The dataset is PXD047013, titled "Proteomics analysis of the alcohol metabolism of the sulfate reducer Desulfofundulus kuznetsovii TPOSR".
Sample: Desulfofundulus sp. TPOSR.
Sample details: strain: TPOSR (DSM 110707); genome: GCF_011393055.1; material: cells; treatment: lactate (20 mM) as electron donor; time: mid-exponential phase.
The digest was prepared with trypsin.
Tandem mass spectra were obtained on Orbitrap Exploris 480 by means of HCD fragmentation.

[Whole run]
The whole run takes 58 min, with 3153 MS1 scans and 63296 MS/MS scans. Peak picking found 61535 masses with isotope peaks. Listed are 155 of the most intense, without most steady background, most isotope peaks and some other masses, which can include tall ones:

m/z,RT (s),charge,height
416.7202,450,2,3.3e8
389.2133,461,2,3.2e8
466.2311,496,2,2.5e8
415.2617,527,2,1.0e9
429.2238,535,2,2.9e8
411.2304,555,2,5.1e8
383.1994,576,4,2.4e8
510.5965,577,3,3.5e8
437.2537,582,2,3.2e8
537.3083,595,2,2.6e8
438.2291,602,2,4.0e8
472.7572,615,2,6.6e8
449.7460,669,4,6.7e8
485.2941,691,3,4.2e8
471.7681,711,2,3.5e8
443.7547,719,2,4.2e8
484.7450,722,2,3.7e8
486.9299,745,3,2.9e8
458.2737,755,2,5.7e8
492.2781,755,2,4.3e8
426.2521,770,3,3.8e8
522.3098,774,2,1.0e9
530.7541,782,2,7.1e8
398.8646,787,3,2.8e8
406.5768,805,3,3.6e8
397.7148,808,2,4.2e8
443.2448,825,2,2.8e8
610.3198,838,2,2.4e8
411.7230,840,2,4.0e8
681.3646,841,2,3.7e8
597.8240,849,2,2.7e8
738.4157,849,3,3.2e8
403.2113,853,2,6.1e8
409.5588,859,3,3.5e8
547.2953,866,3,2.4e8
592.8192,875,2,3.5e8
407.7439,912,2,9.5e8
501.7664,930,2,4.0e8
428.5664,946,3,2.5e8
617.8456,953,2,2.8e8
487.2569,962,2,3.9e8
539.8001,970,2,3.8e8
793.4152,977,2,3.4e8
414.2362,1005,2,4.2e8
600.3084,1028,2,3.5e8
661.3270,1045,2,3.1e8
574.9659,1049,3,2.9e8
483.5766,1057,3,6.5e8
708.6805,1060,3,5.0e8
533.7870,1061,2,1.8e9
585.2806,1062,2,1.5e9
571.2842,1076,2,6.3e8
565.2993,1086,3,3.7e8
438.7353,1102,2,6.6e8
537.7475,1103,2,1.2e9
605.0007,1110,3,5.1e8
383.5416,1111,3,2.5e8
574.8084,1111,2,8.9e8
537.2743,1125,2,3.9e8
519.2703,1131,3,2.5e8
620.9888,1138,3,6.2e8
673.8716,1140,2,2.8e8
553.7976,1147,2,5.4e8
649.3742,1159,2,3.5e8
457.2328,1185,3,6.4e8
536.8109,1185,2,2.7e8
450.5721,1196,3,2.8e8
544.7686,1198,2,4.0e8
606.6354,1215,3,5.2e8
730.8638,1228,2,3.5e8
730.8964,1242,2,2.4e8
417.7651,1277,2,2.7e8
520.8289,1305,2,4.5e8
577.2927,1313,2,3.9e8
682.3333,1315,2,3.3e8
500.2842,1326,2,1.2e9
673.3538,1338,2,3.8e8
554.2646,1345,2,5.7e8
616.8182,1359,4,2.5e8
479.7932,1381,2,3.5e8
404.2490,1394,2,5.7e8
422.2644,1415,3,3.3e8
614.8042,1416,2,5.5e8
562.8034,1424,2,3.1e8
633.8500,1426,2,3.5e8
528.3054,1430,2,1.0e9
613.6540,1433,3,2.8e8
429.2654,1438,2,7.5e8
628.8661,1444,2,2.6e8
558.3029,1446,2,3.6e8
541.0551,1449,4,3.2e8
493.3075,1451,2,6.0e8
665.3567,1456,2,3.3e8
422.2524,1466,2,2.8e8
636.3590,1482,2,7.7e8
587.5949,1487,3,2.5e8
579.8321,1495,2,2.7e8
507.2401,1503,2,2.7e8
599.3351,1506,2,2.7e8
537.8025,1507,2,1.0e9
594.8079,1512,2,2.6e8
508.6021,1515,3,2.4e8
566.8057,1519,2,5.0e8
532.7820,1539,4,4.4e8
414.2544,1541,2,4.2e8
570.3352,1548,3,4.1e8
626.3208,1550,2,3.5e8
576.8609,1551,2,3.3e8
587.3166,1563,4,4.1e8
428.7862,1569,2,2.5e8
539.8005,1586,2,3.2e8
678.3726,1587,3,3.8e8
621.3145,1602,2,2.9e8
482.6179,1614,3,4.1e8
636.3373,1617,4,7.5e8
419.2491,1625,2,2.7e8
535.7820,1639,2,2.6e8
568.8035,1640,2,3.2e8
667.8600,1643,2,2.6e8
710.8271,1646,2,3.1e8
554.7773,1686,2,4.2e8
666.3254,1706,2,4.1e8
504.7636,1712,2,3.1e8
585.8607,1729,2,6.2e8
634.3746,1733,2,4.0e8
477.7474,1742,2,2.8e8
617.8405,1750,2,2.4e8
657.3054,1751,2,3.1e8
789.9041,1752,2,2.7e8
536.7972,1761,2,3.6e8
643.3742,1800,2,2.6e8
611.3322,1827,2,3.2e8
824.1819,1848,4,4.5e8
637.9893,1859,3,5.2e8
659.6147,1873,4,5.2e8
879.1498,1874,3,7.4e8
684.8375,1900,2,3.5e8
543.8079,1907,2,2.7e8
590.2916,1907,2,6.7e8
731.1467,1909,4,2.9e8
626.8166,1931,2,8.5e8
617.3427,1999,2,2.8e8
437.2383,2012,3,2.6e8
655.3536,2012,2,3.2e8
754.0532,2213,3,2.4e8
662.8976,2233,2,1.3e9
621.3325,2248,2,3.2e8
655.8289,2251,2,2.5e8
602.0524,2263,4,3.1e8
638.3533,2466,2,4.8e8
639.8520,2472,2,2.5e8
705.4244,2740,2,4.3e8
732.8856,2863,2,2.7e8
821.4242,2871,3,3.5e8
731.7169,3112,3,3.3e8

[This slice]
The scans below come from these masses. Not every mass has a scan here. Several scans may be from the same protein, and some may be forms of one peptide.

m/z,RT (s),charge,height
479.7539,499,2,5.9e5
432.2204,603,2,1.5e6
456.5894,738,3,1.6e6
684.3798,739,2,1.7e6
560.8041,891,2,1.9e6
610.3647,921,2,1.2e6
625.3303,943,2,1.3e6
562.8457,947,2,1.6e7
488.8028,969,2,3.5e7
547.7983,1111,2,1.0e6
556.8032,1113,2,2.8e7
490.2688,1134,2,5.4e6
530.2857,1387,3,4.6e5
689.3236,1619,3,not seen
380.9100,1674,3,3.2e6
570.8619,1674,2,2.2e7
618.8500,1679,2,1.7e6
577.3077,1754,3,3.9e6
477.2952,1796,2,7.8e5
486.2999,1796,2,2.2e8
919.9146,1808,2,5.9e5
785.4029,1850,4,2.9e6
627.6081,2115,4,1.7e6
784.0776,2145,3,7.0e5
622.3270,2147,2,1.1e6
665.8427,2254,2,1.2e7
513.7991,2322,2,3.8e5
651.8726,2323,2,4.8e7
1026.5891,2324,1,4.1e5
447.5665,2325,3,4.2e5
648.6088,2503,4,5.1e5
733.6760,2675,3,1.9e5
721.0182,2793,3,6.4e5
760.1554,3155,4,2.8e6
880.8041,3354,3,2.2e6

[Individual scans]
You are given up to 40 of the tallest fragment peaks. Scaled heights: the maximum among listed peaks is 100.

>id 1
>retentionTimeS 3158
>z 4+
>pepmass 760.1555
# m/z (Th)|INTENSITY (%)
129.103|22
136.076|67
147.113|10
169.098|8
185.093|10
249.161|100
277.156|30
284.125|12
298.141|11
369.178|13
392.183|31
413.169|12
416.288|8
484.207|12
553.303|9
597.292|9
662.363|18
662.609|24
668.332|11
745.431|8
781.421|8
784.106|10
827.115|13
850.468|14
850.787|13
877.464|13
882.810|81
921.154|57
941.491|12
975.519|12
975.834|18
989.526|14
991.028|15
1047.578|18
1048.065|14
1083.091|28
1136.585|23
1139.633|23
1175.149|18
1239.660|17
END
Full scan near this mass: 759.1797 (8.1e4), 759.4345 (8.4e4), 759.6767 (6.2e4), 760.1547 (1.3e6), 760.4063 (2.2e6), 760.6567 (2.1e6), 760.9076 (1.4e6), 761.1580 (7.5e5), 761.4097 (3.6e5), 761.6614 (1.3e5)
Likeliest peptide: LYDPAEALALVKEMASAKFDETVEVAVK - 99%
Protein: Large ribosomal subunit protein uL1 (rplA, A0A1M6LZI2, Desulfofundulus thermosubterraneus)
Matched peaks:
m/z 147.113: y1
m/z 416.288: y4
m/z 989.526: y9
m/z 1136.585: y10
m/z 941.491: y17^2
m/z 991.028: y18^2
m/z 1047.578: y19^2
m/z 1083.091: y20^2
m/z 1139.633: y21^2
m/z 1175.149: y22^2
m/z 1239.660: y23^2
m/z 850.468: y24^3
m/z 882.810: y25^3
m/z 662.363: y25^4
m/z 921.154: y26^3
m/z 975.519: y27^3
m/z 277.156: b2
m/z 392.183: b3
m/z 129.103: y1-H2O
m/z 249.161: a2
m/z 169.098: int PA
m/z 284.125: int DPA
m/z 298.141: int PAE
m/z 369.178: int PAEA
m/z 413.169: int DPAE
m/z 553.303: int PAEALA
m/z 136.076: Imm-Y
m/z 662.609: y25^4 M+1

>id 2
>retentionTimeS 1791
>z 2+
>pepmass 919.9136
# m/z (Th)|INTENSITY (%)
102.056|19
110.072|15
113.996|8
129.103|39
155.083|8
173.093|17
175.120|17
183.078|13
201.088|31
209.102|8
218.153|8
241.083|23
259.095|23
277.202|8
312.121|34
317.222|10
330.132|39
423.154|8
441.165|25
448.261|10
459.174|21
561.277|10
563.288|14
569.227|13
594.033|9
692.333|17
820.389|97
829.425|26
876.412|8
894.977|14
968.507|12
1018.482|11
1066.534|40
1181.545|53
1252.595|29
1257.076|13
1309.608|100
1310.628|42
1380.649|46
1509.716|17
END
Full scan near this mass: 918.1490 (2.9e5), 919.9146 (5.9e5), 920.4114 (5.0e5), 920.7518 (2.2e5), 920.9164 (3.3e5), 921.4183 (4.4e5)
Likeliest peptide: EAEEAGADFVGAEDMVAK - 99%
Protein: Large ribosomal subunit protein uL1 (rplA, A0A1M6LZI2, Desulfofundulus thermosubterraneus)
Matched peaks:
m/z 218.153: y2
m/z 317.222: y3
m/z 448.261: y4
m/z 563.288: y5
m/z 692.333: y6
m/z 820.389: y8
m/z 1066.534: y10
m/z 1181.545: y11
m/z 1252.595: y12
m/z 1309.608: y13
m/z 1380.649: y14
m/z 1509.716: y15
m/z 201.088: b2
m/z 330.132: b3
m/z 459.174: b4
m/z 129.103: y1-H2O
m/z 183.078: b2-H2O
m/z 312.121: b3-H2O
m/z 441.165: b4-H2O
m/z 569.227: b6-H2O
m/z 102.056: a1
m/z 173.093: a2
m/z 241.083: int EE-H2O
m/z 259.095: int EE

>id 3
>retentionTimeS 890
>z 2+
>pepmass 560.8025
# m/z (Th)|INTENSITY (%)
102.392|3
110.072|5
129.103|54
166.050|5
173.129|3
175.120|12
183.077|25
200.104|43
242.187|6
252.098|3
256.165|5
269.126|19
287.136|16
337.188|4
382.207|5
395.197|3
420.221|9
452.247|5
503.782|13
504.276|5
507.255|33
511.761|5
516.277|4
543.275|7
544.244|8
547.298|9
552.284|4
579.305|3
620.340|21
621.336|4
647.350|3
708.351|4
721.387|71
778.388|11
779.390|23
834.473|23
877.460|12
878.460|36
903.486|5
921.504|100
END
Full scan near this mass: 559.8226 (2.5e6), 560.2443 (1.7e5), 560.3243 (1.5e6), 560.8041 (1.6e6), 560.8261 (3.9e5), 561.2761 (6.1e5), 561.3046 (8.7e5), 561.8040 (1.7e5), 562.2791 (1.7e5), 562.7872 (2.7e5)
Likeliest peptide: AQSITISGTSR - 99%
Protein: Chaperone protein DnaK (dnaK, A0A1M6AB49, Desulfofundulus thermosubterraneus)
Matched peaks:
m/z 175.120: y1
m/z 420.221: y4
m/z 507.255: y5
m/z 620.340: y6
m/z 721.387: y7
m/z 834.473: y8
m/z 921.504: y9
m/z 200.104: b2
m/z 287.136: b3
m/z 903.486: y9-H2O
m/z 452.247: y9-H2O^2
m/z 516.277: y10-H2O^2
m/z 183.077: b2-NH3
m/z 269.126: b3-H2O
m/z 382.207: b4-H2O

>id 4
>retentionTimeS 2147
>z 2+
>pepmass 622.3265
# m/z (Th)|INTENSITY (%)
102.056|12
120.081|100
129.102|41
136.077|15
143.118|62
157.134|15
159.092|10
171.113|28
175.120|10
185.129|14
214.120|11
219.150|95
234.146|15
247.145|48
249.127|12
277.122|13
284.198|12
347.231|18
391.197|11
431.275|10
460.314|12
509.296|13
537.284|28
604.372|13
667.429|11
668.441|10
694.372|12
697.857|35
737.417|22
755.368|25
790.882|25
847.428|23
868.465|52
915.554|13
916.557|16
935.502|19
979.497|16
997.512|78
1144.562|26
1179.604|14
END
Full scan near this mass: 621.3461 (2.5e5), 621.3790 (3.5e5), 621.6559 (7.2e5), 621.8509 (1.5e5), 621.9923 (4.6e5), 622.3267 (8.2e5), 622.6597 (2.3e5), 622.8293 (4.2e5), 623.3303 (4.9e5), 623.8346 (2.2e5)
Likeliest peptide: VFEMNYLLSK - 99%
Protein: Acetoin utilization protein AcuB (SAMN02745219_02864, A0A1M6KF41, Desulfofundulus thermosubterraneus)
Matched peaks:
m/z 234.146: y2
m/z 347.231: y3
m/z 460.314: y4
m/z 737.417: y6
m/z 868.465: y7
m/z 997.512: y8
m/z 247.145: b2
m/z 129.102: y1-H2O
m/z 979.497: y8-H2O
m/z 219.150: a2
m/z 249.127: int FE-CO
m/z 277.122: int FE
m/z 391.197: int NYL
m/z 102.056: Imm-E
m/z 120.081: Imm-F
m/z 136.077: Imm-Y

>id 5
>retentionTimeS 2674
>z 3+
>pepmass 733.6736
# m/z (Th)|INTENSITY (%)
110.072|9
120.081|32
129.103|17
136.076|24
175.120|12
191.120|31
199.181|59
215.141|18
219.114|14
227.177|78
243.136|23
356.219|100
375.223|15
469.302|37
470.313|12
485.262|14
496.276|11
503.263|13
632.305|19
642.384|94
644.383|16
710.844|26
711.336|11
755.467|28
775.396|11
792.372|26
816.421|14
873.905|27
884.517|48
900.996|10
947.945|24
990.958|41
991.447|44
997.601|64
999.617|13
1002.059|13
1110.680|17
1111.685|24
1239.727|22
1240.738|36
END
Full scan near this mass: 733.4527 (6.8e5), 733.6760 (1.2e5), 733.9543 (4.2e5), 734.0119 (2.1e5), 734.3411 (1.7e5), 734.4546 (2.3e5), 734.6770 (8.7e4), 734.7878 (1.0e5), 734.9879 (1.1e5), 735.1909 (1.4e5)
Likeliest peptide: AFSFYYPENLEALEEAGAR and a sodium ion in place of a proton (+21.982 Da), position not fixed by the fragments - 40%
Protein: Cobyrinate a,c-diamide synthase (cbiA, A0A1M6DAQ9, Desulfofundulus thermosubterraneus), if the peptide is right
Matched peaks:
m/z 175.120: y1
m/z 503.263: y5
m/z 632.305: y6
m/z 816.421: y8
m/z 710.844: y13^2
m/z 792.372: y14^2
m/z 873.905: y15^2
m/z 990.958: y17^2
m/z 219.114: b2
m/z 191.120: a2
m/z 120.081: Imm-F
m/z 136.076: Imm-Y

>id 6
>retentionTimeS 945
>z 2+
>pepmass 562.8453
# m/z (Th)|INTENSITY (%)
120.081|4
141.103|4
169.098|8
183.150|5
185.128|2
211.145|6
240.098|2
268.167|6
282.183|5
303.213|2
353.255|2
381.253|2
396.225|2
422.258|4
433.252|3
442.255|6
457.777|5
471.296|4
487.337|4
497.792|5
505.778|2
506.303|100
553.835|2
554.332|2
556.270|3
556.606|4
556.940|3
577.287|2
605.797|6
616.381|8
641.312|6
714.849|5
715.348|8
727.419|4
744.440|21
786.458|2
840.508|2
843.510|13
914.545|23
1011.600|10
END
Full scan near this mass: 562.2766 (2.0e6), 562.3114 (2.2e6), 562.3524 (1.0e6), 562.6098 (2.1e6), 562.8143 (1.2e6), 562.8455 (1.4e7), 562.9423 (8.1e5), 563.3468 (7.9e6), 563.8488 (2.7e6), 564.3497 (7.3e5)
Likeliest peptide: IPAVQEAIRK - 99%
Protein: Chaperone protein DnaK (dnaK, A0A1M6AB49, Desulfofundulus thermosubterraneus)
Matched peaks:
m/z 303.213: y2
m/z 487.337: y4
m/z 616.381: y5
m/z 744.440: y6
m/z 843.510: y7
m/z 422.258: y7^2
m/z 914.545: y8
m/z 457.777: y8^2
m/z 1011.600: y9
m/z 506.303: y9^2
m/z 211.145: b2
m/z 282.183: b3
m/z 381.253: b4
m/z 727.419: y6-NH3
m/z 497.792: y9-NH3^2
m/z 183.150: a2
m/z 353.255: a4
m/z 553.835: prec-H2O^2
m/z 554.332: prec-NH3^2
m/z 141.103: int PA-CO
m/z 169.098: int PA
m/z 185.128: int AI
m/z 268.167: int PAV
m/z 396.225: int PAVQ

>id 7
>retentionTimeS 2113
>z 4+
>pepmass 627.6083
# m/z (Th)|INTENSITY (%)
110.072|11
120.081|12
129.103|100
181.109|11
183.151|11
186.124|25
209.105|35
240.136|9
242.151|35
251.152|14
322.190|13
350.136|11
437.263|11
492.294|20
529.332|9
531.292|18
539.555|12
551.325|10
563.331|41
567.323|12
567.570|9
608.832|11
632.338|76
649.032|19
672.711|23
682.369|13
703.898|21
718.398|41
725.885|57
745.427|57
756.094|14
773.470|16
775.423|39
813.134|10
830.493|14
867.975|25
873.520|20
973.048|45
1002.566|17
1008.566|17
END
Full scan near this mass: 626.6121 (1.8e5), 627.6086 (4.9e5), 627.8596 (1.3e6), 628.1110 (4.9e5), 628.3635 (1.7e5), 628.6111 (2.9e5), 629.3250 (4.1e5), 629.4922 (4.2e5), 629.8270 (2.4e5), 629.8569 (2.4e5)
Likeliest peptide: AGIIHAPIGKVSFDT[Formyl]TKLVENLR - 45%; AGIIHAPIGKVSFDTT[Formyl]KLVENLR - 45%
Protein: a variant or close relative of Large ribosomal subunit protein uL1 (rplA, A0A1M6LZI2, Desulfofundulus thermosubterraneus)
Matched peaks, taking the likeliest candidate:
m/z 531.292: y4
m/z 551.325: y9^2
m/z 608.832: y10^2
m/z 682.369: y11^2
m/z 725.885: y12^2
m/z 775.423: y13^2
m/z 867.975: y15^2
m/z 973.048: y17^2
m/z 649.032: y17^3
m/z 1008.566: y18^2
m/z 672.711: y18^3
m/z 718.398: y19^3
m/z 756.094: y20^3
m/z 567.323: y20^4
m/z 242.151: b3
m/z 492.294: b5
m/z 563.331: b6
m/z 773.470: b8
m/z 830.493: b9
m/z 529.332: b11^2
m/z 703.898: b14^2
m/z 181.109: int HA-CO
m/z 186.124: int GK
m/z 209.105: int HA
m/z 251.152: int IH
m/z 322.190: int IHA
m/z 350.136: int SFD
m/z 110.072: Imm-H
m/z 120.081: Imm-F
m/z 567.570: y20^4 M+1

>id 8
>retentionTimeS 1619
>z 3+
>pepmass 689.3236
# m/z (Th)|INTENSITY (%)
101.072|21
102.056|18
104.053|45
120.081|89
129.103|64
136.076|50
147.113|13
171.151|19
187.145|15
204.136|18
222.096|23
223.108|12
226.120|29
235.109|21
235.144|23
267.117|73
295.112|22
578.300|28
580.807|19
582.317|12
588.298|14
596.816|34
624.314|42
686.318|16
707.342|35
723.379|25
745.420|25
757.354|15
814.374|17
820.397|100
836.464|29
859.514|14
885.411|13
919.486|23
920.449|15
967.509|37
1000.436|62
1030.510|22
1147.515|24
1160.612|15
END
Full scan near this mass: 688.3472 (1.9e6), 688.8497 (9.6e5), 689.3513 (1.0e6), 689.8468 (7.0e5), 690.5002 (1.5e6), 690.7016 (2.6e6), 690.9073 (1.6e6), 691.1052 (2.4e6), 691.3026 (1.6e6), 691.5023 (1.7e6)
Likeliest peptide: AREAEEAGADFVGAEDMVAK - 90%
Protein: Large ribosomal subunit protein uL1 (rplA, A0A1M6LZI2, Desulfofundulus thermosubterraneus)
Matched peaks:
m/z 147.113: y1
m/z 820.397: y8
m/z 686.318: b6
m/z 757.354: b7
m/z 814.374: b8
m/z 885.411: b9
m/z 1000.436: b10
m/z 1147.515: b11
m/z 129.103: y1-H2O
m/z 102.056: Imm-E
m/z 104.053: Imm-M
m/z 120.081: Imm-F

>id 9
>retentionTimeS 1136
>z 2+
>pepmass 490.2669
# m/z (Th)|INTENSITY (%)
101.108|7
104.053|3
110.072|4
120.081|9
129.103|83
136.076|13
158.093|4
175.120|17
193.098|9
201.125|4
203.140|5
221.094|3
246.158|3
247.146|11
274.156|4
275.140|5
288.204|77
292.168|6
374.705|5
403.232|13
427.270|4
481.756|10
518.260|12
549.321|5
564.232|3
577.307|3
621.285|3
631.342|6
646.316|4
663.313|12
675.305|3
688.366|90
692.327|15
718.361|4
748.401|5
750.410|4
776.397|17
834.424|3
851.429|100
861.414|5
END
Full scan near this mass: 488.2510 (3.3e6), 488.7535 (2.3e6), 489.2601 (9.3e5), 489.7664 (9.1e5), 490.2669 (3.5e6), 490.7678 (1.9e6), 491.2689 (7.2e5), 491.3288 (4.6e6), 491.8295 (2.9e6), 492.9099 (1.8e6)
Likeliest peptide: KYDGIDLR - 75%
Matched peaks:
m/z 175.120: y1
m/z 288.204: y2
m/z 403.232: y3
m/z 688.366: y6
m/z 851.429: y7
m/z 292.168: b2
m/z 577.307: b5
m/z 692.327: b6
m/z 158.093: y1-NH3
m/z 274.156: b2-H2O
m/z 275.140: b2-NH3
m/z 675.305: b6-NH3
m/z 101.108: a1
m/z 481.756: prec-NH3^2
m/z 136.076: Imm-Y

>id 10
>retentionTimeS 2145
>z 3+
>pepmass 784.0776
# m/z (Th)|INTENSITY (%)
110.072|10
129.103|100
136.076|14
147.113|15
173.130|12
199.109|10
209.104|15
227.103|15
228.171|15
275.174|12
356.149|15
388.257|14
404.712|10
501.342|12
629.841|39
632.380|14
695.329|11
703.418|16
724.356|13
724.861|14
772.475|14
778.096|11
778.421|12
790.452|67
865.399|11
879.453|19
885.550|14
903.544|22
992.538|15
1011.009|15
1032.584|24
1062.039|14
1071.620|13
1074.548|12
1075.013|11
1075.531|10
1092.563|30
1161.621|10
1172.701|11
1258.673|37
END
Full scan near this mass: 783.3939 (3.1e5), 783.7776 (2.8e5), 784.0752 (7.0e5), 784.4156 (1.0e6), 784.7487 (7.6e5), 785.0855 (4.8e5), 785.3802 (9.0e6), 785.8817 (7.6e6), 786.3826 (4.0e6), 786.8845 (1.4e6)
Likeliest peptide: VKIDDKEYTPEEISAMILQK - 90%
Protein: Chaperone protein DnaK (dnaK, A0A1M6AB49, Desulfofundulus thermosubterraneus)
Matched peaks:
m/z 147.113: y1
m/z 275.174: y2
m/z 388.257: y3
m/z 501.342: y4
m/z 632.380: y5
m/z 703.418: y6
m/z 790.452: y7
m/z 903.544: y8
m/z 1032.584: y9
m/z 1161.621: y10
m/z 1258.673: y11
m/z 629.841: y11^2
m/z 1062.039: y18^2
m/z 228.171: b2
m/z 1092.563: b9
m/z 724.356: b12^2
m/z 129.103: y1-H2O
m/z 1074.548: b9-H2O
m/z 1075.531: b9-NH3
m/z 199.109: int TP
m/z 227.103: int PE
m/z 356.149: int PEE
m/z 136.076: Imm-Y
m/z 724.861: b12^2 M+1

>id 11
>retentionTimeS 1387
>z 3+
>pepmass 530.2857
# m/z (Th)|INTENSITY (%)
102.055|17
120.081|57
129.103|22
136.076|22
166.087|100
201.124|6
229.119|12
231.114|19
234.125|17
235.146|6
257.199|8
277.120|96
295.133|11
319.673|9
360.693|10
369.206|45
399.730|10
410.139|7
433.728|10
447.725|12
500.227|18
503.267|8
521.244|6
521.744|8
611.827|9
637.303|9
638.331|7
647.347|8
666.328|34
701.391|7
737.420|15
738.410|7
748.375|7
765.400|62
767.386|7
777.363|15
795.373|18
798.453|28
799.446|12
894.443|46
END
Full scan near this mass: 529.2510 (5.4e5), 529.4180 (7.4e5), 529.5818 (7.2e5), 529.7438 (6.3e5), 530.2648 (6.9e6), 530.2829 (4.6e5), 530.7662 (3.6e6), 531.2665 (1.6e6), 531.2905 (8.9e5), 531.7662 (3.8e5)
Likeliest peptide: [Gln->pyro-Glu]-QALADAGLEPKDIHK - 60%
Protein: Chaperone protein DnaK (dnaK, A0A1M6AB49, Desulfofundulus thermosubterraneus), if the peptide is right
Matched peaks:
m/z 737.420: y6
m/z 611.827: y11^2
m/z 647.347: y12^2
m/z 129.103: y1-H2O
m/z 638.331: y12-H2O^2
m/z 102.055: Imm-E

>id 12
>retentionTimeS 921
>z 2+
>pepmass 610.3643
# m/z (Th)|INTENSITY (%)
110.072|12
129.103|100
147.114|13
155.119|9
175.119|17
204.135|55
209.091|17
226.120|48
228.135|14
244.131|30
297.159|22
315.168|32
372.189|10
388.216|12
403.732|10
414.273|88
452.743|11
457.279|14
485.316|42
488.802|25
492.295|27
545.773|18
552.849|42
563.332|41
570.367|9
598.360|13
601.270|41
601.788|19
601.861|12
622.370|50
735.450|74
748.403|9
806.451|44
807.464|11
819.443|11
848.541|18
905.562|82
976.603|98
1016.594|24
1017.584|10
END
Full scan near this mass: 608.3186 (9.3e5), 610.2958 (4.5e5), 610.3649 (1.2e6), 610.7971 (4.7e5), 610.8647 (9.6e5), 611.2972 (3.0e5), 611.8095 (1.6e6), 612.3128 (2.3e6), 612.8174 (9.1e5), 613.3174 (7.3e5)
Likeliest peptide: DKAGIIHAPIGK - 99%
Protein: Large ribosomal subunit protein uL1 (rplA, A0A1M6LZI2, Desulfofundulus thermosubterraneus)
Matched peaks:
m/z 147.114: y1
m/z 204.135: y2
m/z 414.273: y4
m/z 485.316: y5
m/z 622.370: y6
m/z 735.450: y7
m/z 848.541: y8
m/z 905.562: y9
m/z 976.603: y10
m/z 488.802: y10^2
m/z 552.849: y11^2
m/z 244.131: b2
m/z 315.168: b3
m/z 372.189: b4
m/z 598.360: b6
m/z 806.451: b8
m/z 403.732: b8^2
m/z 1016.594: b10
m/z 129.103: y1-H2O
m/z 226.120: b2-H2O
m/z 297.159: b3-H2O
m/z 570.367: a6
m/z 110.072: Imm-H

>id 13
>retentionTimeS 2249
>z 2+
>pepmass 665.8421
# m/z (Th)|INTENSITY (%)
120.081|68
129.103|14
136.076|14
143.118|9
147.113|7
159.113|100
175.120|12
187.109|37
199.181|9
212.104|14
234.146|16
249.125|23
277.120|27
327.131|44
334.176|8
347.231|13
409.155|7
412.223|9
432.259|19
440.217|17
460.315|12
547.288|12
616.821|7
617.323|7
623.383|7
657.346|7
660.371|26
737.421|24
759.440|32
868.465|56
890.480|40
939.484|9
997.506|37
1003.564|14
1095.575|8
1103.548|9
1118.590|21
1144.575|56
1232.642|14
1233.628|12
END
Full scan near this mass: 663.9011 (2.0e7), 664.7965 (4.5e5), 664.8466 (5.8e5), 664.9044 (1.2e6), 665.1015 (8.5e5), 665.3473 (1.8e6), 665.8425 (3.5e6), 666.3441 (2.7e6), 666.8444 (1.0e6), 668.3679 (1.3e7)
Relative to scan 4, this peptide measures about 87.03 Da heavier. Shared peaks include that scan's y2, y3, y4, y6, y7 and y8. Moved by the same mass: that scan's b2 to 334.176 (b3 here).
Likeliest peptide: SVFEMNYLLSK - 99%
Protein: Acetoin utilization protein AcuB (SAMN02745219_02864, A0A1M6KF41, Desulfofundulus thermosubterraneus)
Matched peaks:
m/z 147.113: y1
m/z 234.146: y2
m/z 347.231: y3
m/z 460.315: y4
m/z 623.383: y5
m/z 737.421: y6
m/z 868.465: y7
m/z 997.506: y8
m/z 1144.575: y9
m/z 187.109: b2
m/z 334.176: b3
m/z 129.103: y1-H2O
m/z 159.113: a2
m/z 249.125: int FE-CO
m/z 277.120: int FE
m/z 409.155: int MNY
m/z 120.081: Imm-F
m/z 136.076: Imm-Y

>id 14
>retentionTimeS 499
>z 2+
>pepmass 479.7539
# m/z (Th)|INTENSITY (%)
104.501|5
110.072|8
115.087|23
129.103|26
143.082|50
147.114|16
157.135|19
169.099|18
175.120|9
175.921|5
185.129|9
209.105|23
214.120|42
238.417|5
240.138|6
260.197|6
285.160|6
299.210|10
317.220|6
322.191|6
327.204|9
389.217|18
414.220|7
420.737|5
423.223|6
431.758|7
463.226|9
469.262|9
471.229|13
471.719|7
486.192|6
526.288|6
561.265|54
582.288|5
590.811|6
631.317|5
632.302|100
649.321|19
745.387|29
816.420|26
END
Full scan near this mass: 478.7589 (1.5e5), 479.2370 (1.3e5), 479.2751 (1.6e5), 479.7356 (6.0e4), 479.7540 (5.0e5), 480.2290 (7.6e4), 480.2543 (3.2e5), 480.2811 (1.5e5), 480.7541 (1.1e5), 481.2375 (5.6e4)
Likeliest peptide: AAALAGDGGQK - 99%
Protein: histidine kinase (SAMN02745219_01007, A0A1M6DUX4, Desulfofundulus thermosubterraneus)
Matched peaks:
m/z 147.114: y1
m/z 389.217: y4
m/z 561.265: y6
m/z 632.302: y7
m/z 745.387: y8
m/z 816.420: y9
m/z 143.082: b2
m/z 214.120: b3
m/z 327.204: b4
m/z 129.103: y1-H2O
m/z 115.087: a2
m/z 299.210: a4
m/z 157.135: int AL-CO
m/z 185.129: int AL

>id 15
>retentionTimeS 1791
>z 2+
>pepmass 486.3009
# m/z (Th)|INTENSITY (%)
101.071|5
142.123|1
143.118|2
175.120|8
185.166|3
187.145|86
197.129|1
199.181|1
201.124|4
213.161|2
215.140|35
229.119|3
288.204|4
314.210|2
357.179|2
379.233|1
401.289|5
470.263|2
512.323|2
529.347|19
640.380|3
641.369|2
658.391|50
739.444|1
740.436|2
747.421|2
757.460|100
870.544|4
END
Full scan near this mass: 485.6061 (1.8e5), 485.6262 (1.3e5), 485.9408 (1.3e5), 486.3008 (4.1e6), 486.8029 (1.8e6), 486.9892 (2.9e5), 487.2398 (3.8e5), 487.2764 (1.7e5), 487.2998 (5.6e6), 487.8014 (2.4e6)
Likeliest peptide: TLVEQLIR - 99%
Protein: Large ribosomal subunit protein uL1 (rplA, A0A1M6LZI2, Desulfofundulus thermosubterraneus)
Matched peaks:
m/z 175.120: y1
m/z 288.204: y2
m/z 401.289: y3
m/z 529.347: y4
m/z 658.391: y5
m/z 757.460: y6
m/z 379.233: y6^2
m/z 870.544: y7
m/z 215.140: b2
m/z 314.210: b3
m/z 512.323: y4-NH3
m/z 640.380: y5-H2O
m/z 641.369: y5-NH3
m/z 739.444: y6-H2O
m/z 740.436: y6-NH3
m/z 197.129: b2-H2O
m/z 187.145: a2
m/z 185.166: int LV-CO
m/z 201.124: int VE-CO
m/z 213.161: int LV
m/z 229.119: int VE
m/z 357.179: int VEQ
m/z 470.263: int LVEQ
m/z 101.071: Imm-Q

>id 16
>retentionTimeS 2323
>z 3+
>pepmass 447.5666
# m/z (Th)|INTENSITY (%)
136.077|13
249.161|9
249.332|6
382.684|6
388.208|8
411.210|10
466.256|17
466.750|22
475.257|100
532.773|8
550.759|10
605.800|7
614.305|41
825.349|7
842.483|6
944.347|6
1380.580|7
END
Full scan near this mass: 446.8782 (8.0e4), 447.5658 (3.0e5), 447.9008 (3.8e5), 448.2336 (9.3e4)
Likeliest peptide: LYDPAEALALVK with a calcium ion in place of two protons (+37.947 Da); the site is not settled - 40%
Protein: Large ribosomal subunit protein uL1 (rplA, A0A1M6LZI2, Desulfofundulus thermosubterraneus), if the peptide is right
Matched peaks:
m/z 475.257: y9^2
m/z 532.773: y10^2
m/z 614.305: y11^2
m/z 466.256: y9-H2O^2
m/z 466.750: y9-NH3^2
m/z 249.161: a2
m/z 136.077: Imm-Y

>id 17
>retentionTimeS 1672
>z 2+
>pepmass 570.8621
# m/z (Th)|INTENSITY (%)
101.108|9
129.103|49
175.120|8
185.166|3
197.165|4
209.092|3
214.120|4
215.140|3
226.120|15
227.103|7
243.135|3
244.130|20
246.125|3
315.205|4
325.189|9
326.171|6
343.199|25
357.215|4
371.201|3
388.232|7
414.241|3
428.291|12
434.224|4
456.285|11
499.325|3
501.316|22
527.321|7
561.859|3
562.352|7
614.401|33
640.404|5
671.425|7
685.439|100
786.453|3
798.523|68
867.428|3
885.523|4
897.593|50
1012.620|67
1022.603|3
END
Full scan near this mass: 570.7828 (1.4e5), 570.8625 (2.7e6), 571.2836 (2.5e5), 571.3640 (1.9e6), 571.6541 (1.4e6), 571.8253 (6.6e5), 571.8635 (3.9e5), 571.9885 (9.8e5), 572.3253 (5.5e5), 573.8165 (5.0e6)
Likeliest peptide: KDVIAILNVR - 99%
Protein: DUF370 domain-containing protein (SAMN02745219_00790, A0A1M6D1N4, Desulfofundulus thermosubterraneus)
Matched peaks:
m/z 175.120: y1
m/z 388.232: y3
m/z 501.316: y4
m/z 614.401: y5
m/z 685.439: y6
m/z 798.523: y7
m/z 897.593: y8
m/z 1012.620: y9
m/z 244.130: b2
m/z 343.199: b3
m/z 456.285: b4
m/z 527.321: b5
m/z 640.404: b6
m/z 371.201: y3-NH3
m/z 226.120: b2-H2O
m/z 227.103: b2-NH3
m/z 325.189: b3-H2O
m/z 326.171: b3-NH3
m/z 101.108: a1
m/z 315.205: a3
m/z 428.291: a4
m/z 499.325: a5
m/z 561.859: prec-H2O^2
m/z 562.352: prec-NH3^2
m/z 214.120: int NV

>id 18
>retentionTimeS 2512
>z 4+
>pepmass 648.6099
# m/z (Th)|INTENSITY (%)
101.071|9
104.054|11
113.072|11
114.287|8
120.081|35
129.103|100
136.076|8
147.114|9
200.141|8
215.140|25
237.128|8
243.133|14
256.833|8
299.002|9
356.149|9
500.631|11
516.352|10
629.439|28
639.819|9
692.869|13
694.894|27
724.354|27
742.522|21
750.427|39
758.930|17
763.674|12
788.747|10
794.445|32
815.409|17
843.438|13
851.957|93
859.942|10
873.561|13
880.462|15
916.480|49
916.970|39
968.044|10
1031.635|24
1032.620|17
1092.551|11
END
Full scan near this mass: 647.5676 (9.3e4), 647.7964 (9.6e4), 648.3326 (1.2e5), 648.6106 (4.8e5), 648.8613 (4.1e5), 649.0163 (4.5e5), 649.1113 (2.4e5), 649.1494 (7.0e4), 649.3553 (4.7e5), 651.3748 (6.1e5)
Against scan 10, this peptide measures about 241.20 Da heavier. Recurring here: scan 10's b9, b12^2 and y1. Shifted by that mass, divided by the ion's charge: scan 10's y5 to 873.561 (y7 here), y7 to 1031.635 (y9 here), y11^2 to 750.427 (y13^2 here).
Likeliest peptide: VKIDDKEYTPEEISAMILQKLK - 90%
Protein: Chaperone protein DnaK (dnaK, A0A1M6AB49, Desulfofundulus thermosubterraneus)
Matched peaks:
m/z 147.114: y1
m/z 516.352: y4
m/z 629.439: y5
m/z 742.522: y6
m/z 873.561: y7
m/z 1031.635: y9
m/z 750.427: y13^2
m/z 500.631: y13^3
m/z 788.747: y20^3
m/z 1092.551: b9
m/z 724.354: b12^2
m/z 859.942: b15^2
m/z 129.103: y1-H2O
m/z 815.409: b14-H2O^2
m/z 356.149: int PEE
m/z 101.071: Imm-Q
m/z 104.054: Imm-M
m/z 136.076: Imm-Y

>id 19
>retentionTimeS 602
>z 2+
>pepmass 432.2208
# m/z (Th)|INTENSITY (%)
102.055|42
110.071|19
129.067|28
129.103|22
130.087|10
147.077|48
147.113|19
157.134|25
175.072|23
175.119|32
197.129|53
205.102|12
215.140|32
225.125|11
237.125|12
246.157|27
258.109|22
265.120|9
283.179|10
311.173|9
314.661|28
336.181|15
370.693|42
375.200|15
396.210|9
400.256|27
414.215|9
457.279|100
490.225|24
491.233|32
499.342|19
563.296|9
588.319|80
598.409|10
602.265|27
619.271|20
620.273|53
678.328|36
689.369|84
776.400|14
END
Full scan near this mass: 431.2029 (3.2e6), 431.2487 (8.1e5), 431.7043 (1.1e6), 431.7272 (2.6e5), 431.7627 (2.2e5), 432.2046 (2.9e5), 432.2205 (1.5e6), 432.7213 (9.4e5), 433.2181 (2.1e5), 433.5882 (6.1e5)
Likeliest peptide: SSTMGPGVK - 99%
Protein: Large ribosomal subunit protein uL1 (rplA, A0A1M6LZI2, Desulfofundulus thermosubterraneus)
Matched peaks:
m/z 147.113: y1
m/z 400.256: y4
m/z 457.279: y5
m/z 588.319: y6
m/z 689.369: y7
m/z 776.400: y8
m/z 175.072: b2
m/z 129.103: y1-H2O
m/z 130.087: y1-NH3
m/z 336.181: y7-H2O^2
m/z 258.109: b3-H2O
m/z 147.077: a2
m/z 311.173: int GPGV

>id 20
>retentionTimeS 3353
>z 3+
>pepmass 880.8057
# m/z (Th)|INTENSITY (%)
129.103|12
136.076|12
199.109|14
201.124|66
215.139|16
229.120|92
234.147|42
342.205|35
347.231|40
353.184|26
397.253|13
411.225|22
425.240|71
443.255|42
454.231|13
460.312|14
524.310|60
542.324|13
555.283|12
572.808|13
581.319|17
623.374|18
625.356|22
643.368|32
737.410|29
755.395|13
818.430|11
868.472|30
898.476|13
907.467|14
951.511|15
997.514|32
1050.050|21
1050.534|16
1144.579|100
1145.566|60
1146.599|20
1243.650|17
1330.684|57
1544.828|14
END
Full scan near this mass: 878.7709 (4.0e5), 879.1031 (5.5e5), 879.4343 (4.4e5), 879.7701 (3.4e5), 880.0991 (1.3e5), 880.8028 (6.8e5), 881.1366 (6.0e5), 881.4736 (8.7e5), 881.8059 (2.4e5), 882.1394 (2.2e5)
Against scan 13, this peptide measures about 1309.73 Da heavier. The peaks in common include scan 13's y2, y3, y4, y5, y7, y8 and y9.
Likeliest peptide: DLLTVTPSPATTLSVFEMNYLLSK - 99%
Protein: Acetoin utilization protein AcuB (SAMN02745219_02864, A0A1M6KF41, Desulfofundulus thermosubterraneus)
Matched peaks:
m/z 234.147: y2
m/z 347.231: y3
m/z 460.312: y4
m/z 623.374: y5
m/z 868.472: y7
m/z 997.514: y8
m/z 1144.579: y9
m/z 1243.650: y10
m/z 1330.684: y11
m/z 1544.828: y13
m/z 907.467: y16^2
m/z 1050.050: y19^2
m/z 229.120: b2
m/z 342.205: b3
m/z 443.255: b4
m/z 542.324: b5
m/z 643.368: b6
m/z 129.103: y1-H2O
m/z 898.476: y16-H2O^2
m/z 425.240: b4-H2O
m/z 524.310: b5-H2O
m/z 625.356: b6-H2O
m/z 201.124: a2
m/z 199.109: int TP
m/z 215.139: int LT
m/z 353.184: int PSPA
m/z 454.231: int PSPAT
m/z 555.283: int PSPATT
m/z 136.076: Imm-Y

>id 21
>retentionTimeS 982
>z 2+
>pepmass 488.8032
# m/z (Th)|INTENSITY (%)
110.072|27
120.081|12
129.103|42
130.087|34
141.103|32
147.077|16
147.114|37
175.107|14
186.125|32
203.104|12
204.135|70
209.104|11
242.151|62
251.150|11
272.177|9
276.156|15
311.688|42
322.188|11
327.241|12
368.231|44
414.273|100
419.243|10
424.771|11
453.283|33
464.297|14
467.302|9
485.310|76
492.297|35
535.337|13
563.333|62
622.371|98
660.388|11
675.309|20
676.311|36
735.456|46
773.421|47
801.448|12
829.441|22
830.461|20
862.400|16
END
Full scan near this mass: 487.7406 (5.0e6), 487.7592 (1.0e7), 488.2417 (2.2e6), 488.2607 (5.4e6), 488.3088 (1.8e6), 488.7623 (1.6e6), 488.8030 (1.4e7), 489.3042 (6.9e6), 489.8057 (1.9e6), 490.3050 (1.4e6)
Compared with scan 12, the neutral mass is about 243.12 Da lighter. Shared peaks include scan 12's y1, y2, y4, y5, y6 and y7. Moved by the same mass: that scan's b8 to 563.333 (b6 here).
Likeliest peptide: AGIIHAPIGK - 99%
Protein: Large ribosomal subunit protein uL1 (rplA, A0A1M6LZI2, Desulfofundulus thermosubterraneus)
Matched peaks:
m/z 147.114: y1
m/z 204.135: y2
m/z 414.273: y4
m/z 485.310: y5
m/z 622.371: y6
m/z 311.688: y6^2
m/z 735.456: y7
m/z 368.231: y7^2
m/z 424.771: y8^2
m/z 453.283: y9^2
m/z 242.151: b3
m/z 492.297: b5
m/z 563.333: b6
m/z 660.388: b7
m/z 129.103: y1-H2O
m/z 130.087: y1-NH3
m/z 186.125: y2-H2O
m/z 464.297: a5
m/z 535.337: a6
m/z 209.104: int HA
m/z 251.150: int IH
m/z 322.188: int IHA
m/z 419.243: int IHAP
m/z 110.072: Imm-H

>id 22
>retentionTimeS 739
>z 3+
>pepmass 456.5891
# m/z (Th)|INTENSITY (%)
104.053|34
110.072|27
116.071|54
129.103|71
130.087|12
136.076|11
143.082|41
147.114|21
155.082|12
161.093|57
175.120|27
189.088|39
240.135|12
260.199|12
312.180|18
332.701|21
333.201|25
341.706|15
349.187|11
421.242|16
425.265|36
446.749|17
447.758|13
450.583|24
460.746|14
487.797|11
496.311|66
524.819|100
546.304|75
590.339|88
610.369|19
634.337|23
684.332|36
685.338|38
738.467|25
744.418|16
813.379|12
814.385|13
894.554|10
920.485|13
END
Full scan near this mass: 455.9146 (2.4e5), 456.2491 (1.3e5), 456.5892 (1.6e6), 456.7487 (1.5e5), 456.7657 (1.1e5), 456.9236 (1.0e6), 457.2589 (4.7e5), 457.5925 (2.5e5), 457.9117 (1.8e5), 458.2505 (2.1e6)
Likeliest peptide: STMGPGVKVNHLK - 99%
Protein: Large ribosomal subunit protein uL1 (rplA, A0A1M6LZI2, Desulfofundulus thermosubterraneus)
Matched peaks:
m/z 147.114: y1
m/z 260.199: y2
m/z 610.369: y5
m/z 738.467: y6
m/z 894.554: y8
m/z 496.311: y9^2
m/z 524.819: y10^2
m/z 590.339: y11^2
m/z 189.088: b2
m/z 129.103: y1-H2O
m/z 130.087: y1-NH3
m/z 487.797: y9-NH3^2
m/z 161.093: a2
m/z 450.583: prec-H2O^3
m/z 155.082: int GP
m/z 104.053: Imm-M
m/z 110.072: Imm-H

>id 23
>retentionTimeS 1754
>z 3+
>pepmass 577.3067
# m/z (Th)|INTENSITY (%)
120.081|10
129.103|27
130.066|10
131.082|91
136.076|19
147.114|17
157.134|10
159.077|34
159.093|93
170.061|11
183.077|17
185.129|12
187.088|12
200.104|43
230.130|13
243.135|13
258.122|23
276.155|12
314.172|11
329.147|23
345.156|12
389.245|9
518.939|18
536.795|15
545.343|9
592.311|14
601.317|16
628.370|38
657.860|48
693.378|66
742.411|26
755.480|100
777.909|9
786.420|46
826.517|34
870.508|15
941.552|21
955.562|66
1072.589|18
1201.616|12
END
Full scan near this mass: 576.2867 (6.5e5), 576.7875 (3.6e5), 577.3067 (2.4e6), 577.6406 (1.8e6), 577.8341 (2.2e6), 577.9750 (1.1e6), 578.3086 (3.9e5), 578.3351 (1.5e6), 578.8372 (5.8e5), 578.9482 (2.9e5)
Likeliest peptide: no reliable match

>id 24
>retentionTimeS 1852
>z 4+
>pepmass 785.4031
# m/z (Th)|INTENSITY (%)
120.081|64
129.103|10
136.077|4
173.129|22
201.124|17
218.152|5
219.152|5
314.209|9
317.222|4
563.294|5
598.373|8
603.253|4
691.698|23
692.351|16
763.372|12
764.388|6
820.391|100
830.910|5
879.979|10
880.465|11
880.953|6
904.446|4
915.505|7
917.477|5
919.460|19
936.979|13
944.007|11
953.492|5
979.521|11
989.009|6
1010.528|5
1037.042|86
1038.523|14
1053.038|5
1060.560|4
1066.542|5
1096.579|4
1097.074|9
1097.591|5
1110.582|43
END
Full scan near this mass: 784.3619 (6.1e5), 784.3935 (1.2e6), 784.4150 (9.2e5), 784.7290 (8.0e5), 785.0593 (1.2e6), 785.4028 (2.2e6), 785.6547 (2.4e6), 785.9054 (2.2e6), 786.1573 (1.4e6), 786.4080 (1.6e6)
Compared with scan 2, the neutral mass is about 1299.77 Da heavier. The peaks in common include scan 2's y2, y3, y5, y8 and y10.
Likeliest peptide: TVLVFAKGEKAREAEEAGADFVGAEDMVAK - 90%
Protein: Large ribosomal subunit protein uL1 (rplA, A0A1M6LZI2, Desulfofundulus thermosubterraneus)
Matched peaks:
m/z 218.152: y2
m/z 317.222: y3
m/z 563.294: y5
m/z 763.372: y7
m/z 820.391: y8
m/z 919.460: y9
m/z 1066.542: y10
m/z 201.124: b2
m/z 314.209: b3
m/z 879.979: b16^2
m/z 915.505: b17^2
m/z 944.007: b18^2
m/z 979.521: b19^2
m/z 1037.042: b20^2
m/z 691.698: b20^3
m/z 1110.582: b21^2
m/z 129.103: y1-H2O
m/z 173.129: a2
m/z 120.081: Imm-F

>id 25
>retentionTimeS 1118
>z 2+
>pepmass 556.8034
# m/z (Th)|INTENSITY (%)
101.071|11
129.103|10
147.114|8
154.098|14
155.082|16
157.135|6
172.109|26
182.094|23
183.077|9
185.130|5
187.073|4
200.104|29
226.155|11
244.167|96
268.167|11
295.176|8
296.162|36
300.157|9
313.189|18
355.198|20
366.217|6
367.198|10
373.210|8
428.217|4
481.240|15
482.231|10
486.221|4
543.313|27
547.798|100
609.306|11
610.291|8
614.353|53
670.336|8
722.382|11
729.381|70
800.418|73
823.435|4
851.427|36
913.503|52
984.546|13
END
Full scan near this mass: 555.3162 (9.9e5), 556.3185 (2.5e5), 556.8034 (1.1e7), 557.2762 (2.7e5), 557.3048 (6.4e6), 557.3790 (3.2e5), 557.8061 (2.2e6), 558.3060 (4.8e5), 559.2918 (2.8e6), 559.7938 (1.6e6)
Likeliest peptide: QALADAGLEPK - 99%
Protein: Chaperone protein DnaK (dnaK, A0A1M6AB49, Desulfofundulus thermosubterraneus)
Matched peaks:
m/z 147.114: y1
m/z 244.167: y2
m/z 373.210: y3
m/z 543.313: y5
m/z 614.353: y6
m/z 729.381: y7
m/z 800.418: y8
m/z 913.503: y9
m/z 984.546: y10
m/z 200.104: b2
m/z 313.189: b3
m/z 129.103: y1-H2O
m/z 226.155: y2-H2O
m/z 355.198: y3-H2O
m/z 182.094: b2-H2O
m/z 183.077: b2-NH3
m/z 295.176: b3-H2O
m/z 296.162: b3-NH3
m/z 366.217: b4-H2O
m/z 367.198: b4-NH3
m/z 481.240: b5-H2O
m/z 482.231: b5-NH3
m/z 609.306: b7-H2O
m/z 610.291: b7-NH3
m/z 722.382: b8-H2O
m/z 851.427: b9-H2O
m/z 101.071: a1
m/z 172.109: a2
m/z 547.798: prec-H2O^2
m/z 157.135: int AL-CO
m/z 185.130: int AL
m/z 187.073: int AD
m/z 300.157: int LAD

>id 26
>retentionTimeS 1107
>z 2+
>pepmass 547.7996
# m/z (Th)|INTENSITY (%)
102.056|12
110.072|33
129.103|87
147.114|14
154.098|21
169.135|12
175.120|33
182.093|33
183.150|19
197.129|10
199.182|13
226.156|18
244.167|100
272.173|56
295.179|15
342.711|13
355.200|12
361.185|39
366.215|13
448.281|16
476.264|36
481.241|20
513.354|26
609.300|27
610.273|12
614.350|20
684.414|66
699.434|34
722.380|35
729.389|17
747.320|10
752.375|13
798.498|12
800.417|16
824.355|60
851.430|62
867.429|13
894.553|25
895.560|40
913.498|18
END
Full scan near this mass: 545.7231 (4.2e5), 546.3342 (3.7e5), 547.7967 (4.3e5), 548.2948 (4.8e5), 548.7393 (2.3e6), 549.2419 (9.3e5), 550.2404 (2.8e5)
Likeliest peptide: no confident match

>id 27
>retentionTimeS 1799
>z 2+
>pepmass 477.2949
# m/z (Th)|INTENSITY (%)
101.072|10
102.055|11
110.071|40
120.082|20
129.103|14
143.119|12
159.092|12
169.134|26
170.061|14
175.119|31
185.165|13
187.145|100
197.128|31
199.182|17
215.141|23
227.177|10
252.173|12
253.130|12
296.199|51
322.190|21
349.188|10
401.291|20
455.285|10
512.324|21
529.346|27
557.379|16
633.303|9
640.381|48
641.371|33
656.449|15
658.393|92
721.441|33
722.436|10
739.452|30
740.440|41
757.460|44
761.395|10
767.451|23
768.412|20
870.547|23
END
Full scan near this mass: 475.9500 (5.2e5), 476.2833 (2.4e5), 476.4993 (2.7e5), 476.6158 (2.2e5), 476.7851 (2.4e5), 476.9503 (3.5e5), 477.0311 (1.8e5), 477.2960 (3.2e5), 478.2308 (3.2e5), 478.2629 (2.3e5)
Compared with scan 15, the neutral mass is about 18.01 Da lighter. Shared peaks include scan 15's y1, y3, y4, y5, y6 and y7. Shifted by that mass: that scan's b2 to 197.128, b3 to 296.199.
Likeliest peptide: T[Dehydrated]LVEQLIR - 85%
Protein: Large ribosomal subunit protein uL1 (rplA, A0A1M6LZI2, Desulfofundulus thermosubterraneus)
Matched peaks:
m/z 175.119: y1
m/z 401.291: y3
m/z 529.346: y4
m/z 658.393: y5
m/z 757.460: y6
m/z 870.547: y7
m/z 197.128: b2
m/z 296.199: b3
m/z 512.324: y4-NH3
m/z 640.381: y5-H2O
m/z 641.371: y5-NH3
m/z 739.452: y6-H2O
m/z 740.440: y6-NH3
m/z 169.134: a2
m/z 199.182: int LI-CO
m/z 227.177: int LI
m/z 101.072: Imm-Q
m/z 102.055: Imm-E

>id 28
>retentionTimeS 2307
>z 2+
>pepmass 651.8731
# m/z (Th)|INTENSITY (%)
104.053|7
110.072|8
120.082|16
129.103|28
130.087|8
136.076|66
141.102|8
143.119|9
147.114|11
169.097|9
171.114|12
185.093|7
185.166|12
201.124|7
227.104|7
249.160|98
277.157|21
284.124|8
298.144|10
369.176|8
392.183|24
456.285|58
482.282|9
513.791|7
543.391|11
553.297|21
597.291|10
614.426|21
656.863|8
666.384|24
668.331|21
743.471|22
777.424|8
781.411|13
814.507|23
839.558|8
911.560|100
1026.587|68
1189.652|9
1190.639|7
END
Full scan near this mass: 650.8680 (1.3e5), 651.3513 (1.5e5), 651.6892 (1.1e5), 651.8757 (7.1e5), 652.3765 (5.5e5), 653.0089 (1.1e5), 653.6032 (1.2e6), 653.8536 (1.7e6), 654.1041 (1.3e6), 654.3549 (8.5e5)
Compared with scan 1, this peptide measures about 1734.86 Da lighter. Recurring here: scan 1's b2, b3 and y1.
Likeliest peptide: LYDPAEALALVK - 99%
Protein: Large ribosomal subunit protein uL1 (rplA, A0A1M6LZI2, Desulfofundulus thermosubterraneus)
Matched peaks:
m/z 147.114: y1
m/z 543.391: y5
m/z 614.426: y6
m/z 743.471: y7
m/z 814.507: y8
m/z 911.560: y9
m/z 456.285: y9^2
m/z 1026.587: y10
m/z 1189.652: y11
m/z 277.157: b2
m/z 392.183: b3
m/z 129.103: y1-H2O
m/z 130.087: y1-NH3
m/z 249.160: a2
m/z 141.102: int PA-CO
m/z 169.097: int PA
m/z 284.124: int DPA
m/z 298.144: int PAE
m/z 369.176: int PAEA
m/z 553.297: int PAEALA
m/z 136.076: Imm-Y

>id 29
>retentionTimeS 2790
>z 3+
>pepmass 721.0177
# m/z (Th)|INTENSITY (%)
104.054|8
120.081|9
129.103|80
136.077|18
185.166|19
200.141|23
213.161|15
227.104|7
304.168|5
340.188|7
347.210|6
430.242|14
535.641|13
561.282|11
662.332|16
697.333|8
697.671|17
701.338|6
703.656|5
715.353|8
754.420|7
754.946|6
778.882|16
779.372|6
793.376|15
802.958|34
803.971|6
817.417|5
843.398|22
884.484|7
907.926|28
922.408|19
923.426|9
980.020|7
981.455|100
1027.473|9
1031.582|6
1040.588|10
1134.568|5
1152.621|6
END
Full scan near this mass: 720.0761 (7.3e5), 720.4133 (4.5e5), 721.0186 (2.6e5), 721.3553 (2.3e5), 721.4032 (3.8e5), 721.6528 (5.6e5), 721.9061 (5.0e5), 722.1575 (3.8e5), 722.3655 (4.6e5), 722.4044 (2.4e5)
Likeliest peptide: AKFEELTADLVEMTMGPTR, carrying a sodium ion in place of a proton (+21.982 Da) at an undetermined site - 90%
Protein: Chaperone protein DnaK (dnaK, A0A1M6AB49, Desulfofundulus thermosubterraneus)
Matched peaks:
m/z 430.242: y4
m/z 561.282: y5
m/z 662.332: y6
m/z 793.376: y7
m/z 922.408: y8
m/z 1134.568: y10
m/z 778.882: y14^2
m/z 843.398: y15^2
m/z 907.926: y16^2
m/z 981.455: y17^2
m/z 697.333: y18^3
m/z 200.141: b2
m/z 347.210: b3
m/z 1027.473: b9
m/z 185.166: int LV-CO
m/z 213.161: int LV
m/z 104.054: Imm-M
m/z 120.081: Imm-F
m/z 697.671: y18^3 M+1

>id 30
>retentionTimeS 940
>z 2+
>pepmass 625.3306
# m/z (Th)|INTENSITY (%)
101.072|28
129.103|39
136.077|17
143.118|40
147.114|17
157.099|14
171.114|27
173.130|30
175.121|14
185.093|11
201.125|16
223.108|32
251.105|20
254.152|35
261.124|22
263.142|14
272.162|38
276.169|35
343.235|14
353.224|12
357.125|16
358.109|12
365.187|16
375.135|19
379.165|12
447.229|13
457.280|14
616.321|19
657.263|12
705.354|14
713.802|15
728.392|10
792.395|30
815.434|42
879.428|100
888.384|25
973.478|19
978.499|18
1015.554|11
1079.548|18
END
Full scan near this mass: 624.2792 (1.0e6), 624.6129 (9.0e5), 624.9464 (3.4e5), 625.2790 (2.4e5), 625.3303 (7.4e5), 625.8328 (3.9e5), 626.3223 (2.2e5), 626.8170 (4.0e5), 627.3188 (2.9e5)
Likeliest peptide: GITVSSTM[Oxidation]GPGVK - 99%
Protein: Large ribosomal subunit protein uL1 (rplA, A0A1M6LZI2, Desulfofundulus thermosubterraneus)
Matched peaks:
m/z 147.114: y1
m/z 457.280: y5
m/z 792.395: y8
m/z 879.428: y9
m/z 978.499: y10
m/z 1079.548: y11
m/z 171.114: b2
m/z 272.162: b3
m/z 129.103: y1-H2O
m/z 815.434: y9-CH4SO
m/z 1015.554: y11-CH4SO
m/z 254.152: b3-H2O
m/z 353.224: b4-H2O
m/z 143.118: a2
m/z 616.321: prec-H2O^2
m/z 157.099: int GV
m/z 173.130: int TV-CO
m/z 201.125: int TV

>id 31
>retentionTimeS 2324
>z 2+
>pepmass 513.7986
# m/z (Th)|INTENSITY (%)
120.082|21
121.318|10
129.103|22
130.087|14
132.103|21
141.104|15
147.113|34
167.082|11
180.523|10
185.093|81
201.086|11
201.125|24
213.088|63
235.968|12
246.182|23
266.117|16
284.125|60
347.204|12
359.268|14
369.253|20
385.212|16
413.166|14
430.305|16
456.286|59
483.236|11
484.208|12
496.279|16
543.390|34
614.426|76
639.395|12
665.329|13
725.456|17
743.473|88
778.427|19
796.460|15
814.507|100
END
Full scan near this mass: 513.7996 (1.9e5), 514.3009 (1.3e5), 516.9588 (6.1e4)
Relative to scan 28, the neutral mass is about 276.15 Da lighter. The two peak together, so the shorter may have broken off the longer in the ion source. Recurring here: that scan's y1, y5, y6, y7, y8 and y9^2.
Likeliest peptide: DPAEALALVK - 99%
Protein: Large ribosomal subunit protein uL1 (rplA, A0A1M6LZI2, Desulfofundulus thermosubterraneus)
Matched peaks:
m/z 147.113: y1
m/z 246.182: y2
m/z 359.268: y3
m/z 430.305: y4
m/z 543.390: y5
m/z 614.426: y6
m/z 743.473: y7
m/z 814.507: y8
m/z 456.286: y9^2
m/z 213.088: b2
m/z 284.125: b3
m/z 413.166: b4
m/z 484.208: b5
m/z 129.103: y1-H2O
m/z 130.087: y1-NH3
m/z 725.456: y7-H2O
m/z 266.117: b3-H2O
m/z 185.093: a2
m/z 201.086: int AE
m/z 369.253: int ALAL
m/z 385.212: int AEAL

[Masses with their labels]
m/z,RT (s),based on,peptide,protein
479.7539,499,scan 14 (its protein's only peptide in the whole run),AAALAGDGGQK,histidine kinase (A0A1M6DUX4) (rests on one peptide)
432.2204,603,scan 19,SSTMGPGVK,rplA
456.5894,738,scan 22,STMGPGVKVNHLK,rplA
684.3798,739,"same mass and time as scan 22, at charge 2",STMGPGVKVNHLK,rplA
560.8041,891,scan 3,AQSITISGTSR,dnaK
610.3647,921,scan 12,DKAGIIHAPIGK,rplA
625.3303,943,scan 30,GITVSSTM[Oxidation]GPGVK,rplA
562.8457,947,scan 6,IPAVQEAIRK,dnaK
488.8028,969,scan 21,AGIIHAPIGK,rplA
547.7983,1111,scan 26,unassigned,-
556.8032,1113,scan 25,QALADAGLEPK,dnaK
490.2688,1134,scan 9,KYDGIDLR (uncertain),-
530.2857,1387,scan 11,[Gln->pyro-Glu]-QALADAGLEPKDIHK (uncertain),"dnaK, if the peptide is right"
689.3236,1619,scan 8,AREAEEAGADFVGAEDMVAK,rplA
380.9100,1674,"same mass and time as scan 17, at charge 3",KDVIAILNVR,DUF370 domain-containing protein (A0A1M6D1N4)
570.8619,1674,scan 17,KDVIAILNVR,DUF370 domain-containing protein (A0A1M6D1N4)
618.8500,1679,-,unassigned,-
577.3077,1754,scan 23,unassigned,-
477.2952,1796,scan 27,T[Dehydrated]LVEQLIR,rplA
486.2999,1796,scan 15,TLVEQLIR,rplA
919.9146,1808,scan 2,EAEEAGADFVGAEDMVAK,rplA
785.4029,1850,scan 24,TVLVFAKGEKAREAEEAGADFVGAEDMVAK,rplA
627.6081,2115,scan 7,AGIIHAPIGKVSFDT[Formyl]TKLVENLR (site uncertain),a variant or close relative of rplA
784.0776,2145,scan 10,VKIDDKEYTPEEISAMILQK,dnaK
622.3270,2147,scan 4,VFEMNYLLSK,Acetoin utilization protein AcuB (A0A1M6KF41)
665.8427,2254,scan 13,SVFEMNYLLSK,Acetoin utilization protein AcuB (A0A1M6KF41)
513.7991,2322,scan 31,DPAEALALVK,rplA
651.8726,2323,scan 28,LYDPAEALALVK,rplA
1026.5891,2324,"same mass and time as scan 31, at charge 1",DPAEALALVK,rplA
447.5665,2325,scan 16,LYDPAEALALVK + a calcium ion in place of two protons (+37.947 Da) (site open) (only a guess),"rplA, if the peptide is right"
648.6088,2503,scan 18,VKIDDKEYTPEEISAMILQKLK,dnaK
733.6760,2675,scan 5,AFSFYYPENLEALEEAGAR with a sodium ion in place of a proton (+21.982 Da); the site is not settled (only a guess),"cbiA, if the peptide is right"
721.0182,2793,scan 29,AKFEELTADLVEMTMGPTR + a sodium ion in place of a proton (+21.982 Da) (site open),dnaK
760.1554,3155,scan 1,LYDPAEALALVKEMASAKFDETVEVAVK,rplA
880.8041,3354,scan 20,DLLTVTPSPATTLSVFEMNYLLSK,Acetoin utilization protein AcuB (A0A1M6KF41)

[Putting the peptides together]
- Scans 1, 2, 7, 8, 12, 15, 19, 21, 22, 24, 27, 28, 30 and 31: 13 peptides of Large ribosomal subunit protein uL1 (rplA, A0A1M6LZI2, Desulfofundulus thermosubterraneus) or of its close relatives. Scan 16 may belong here too.
- Scans 3, 6, 10, 18, 25 and 29: 6 peptides of Chaperone protein DnaK (dnaK, A0A1M6AB49, Desulfofundulus thermosubterraneus). These scans cover residues 79-100, 274-303, 317-326 and 467-477 of its 608 residues. Scan 11 may belong here too.
- Scans 4, 13 and 20: 3 peptides of Acetoin utilization protein AcuB (SAMN02745219_02864, A0A1M6KF41, Desulfofundulus thermosubterraneus). These scans cover residues 51-74 of its 210 residues.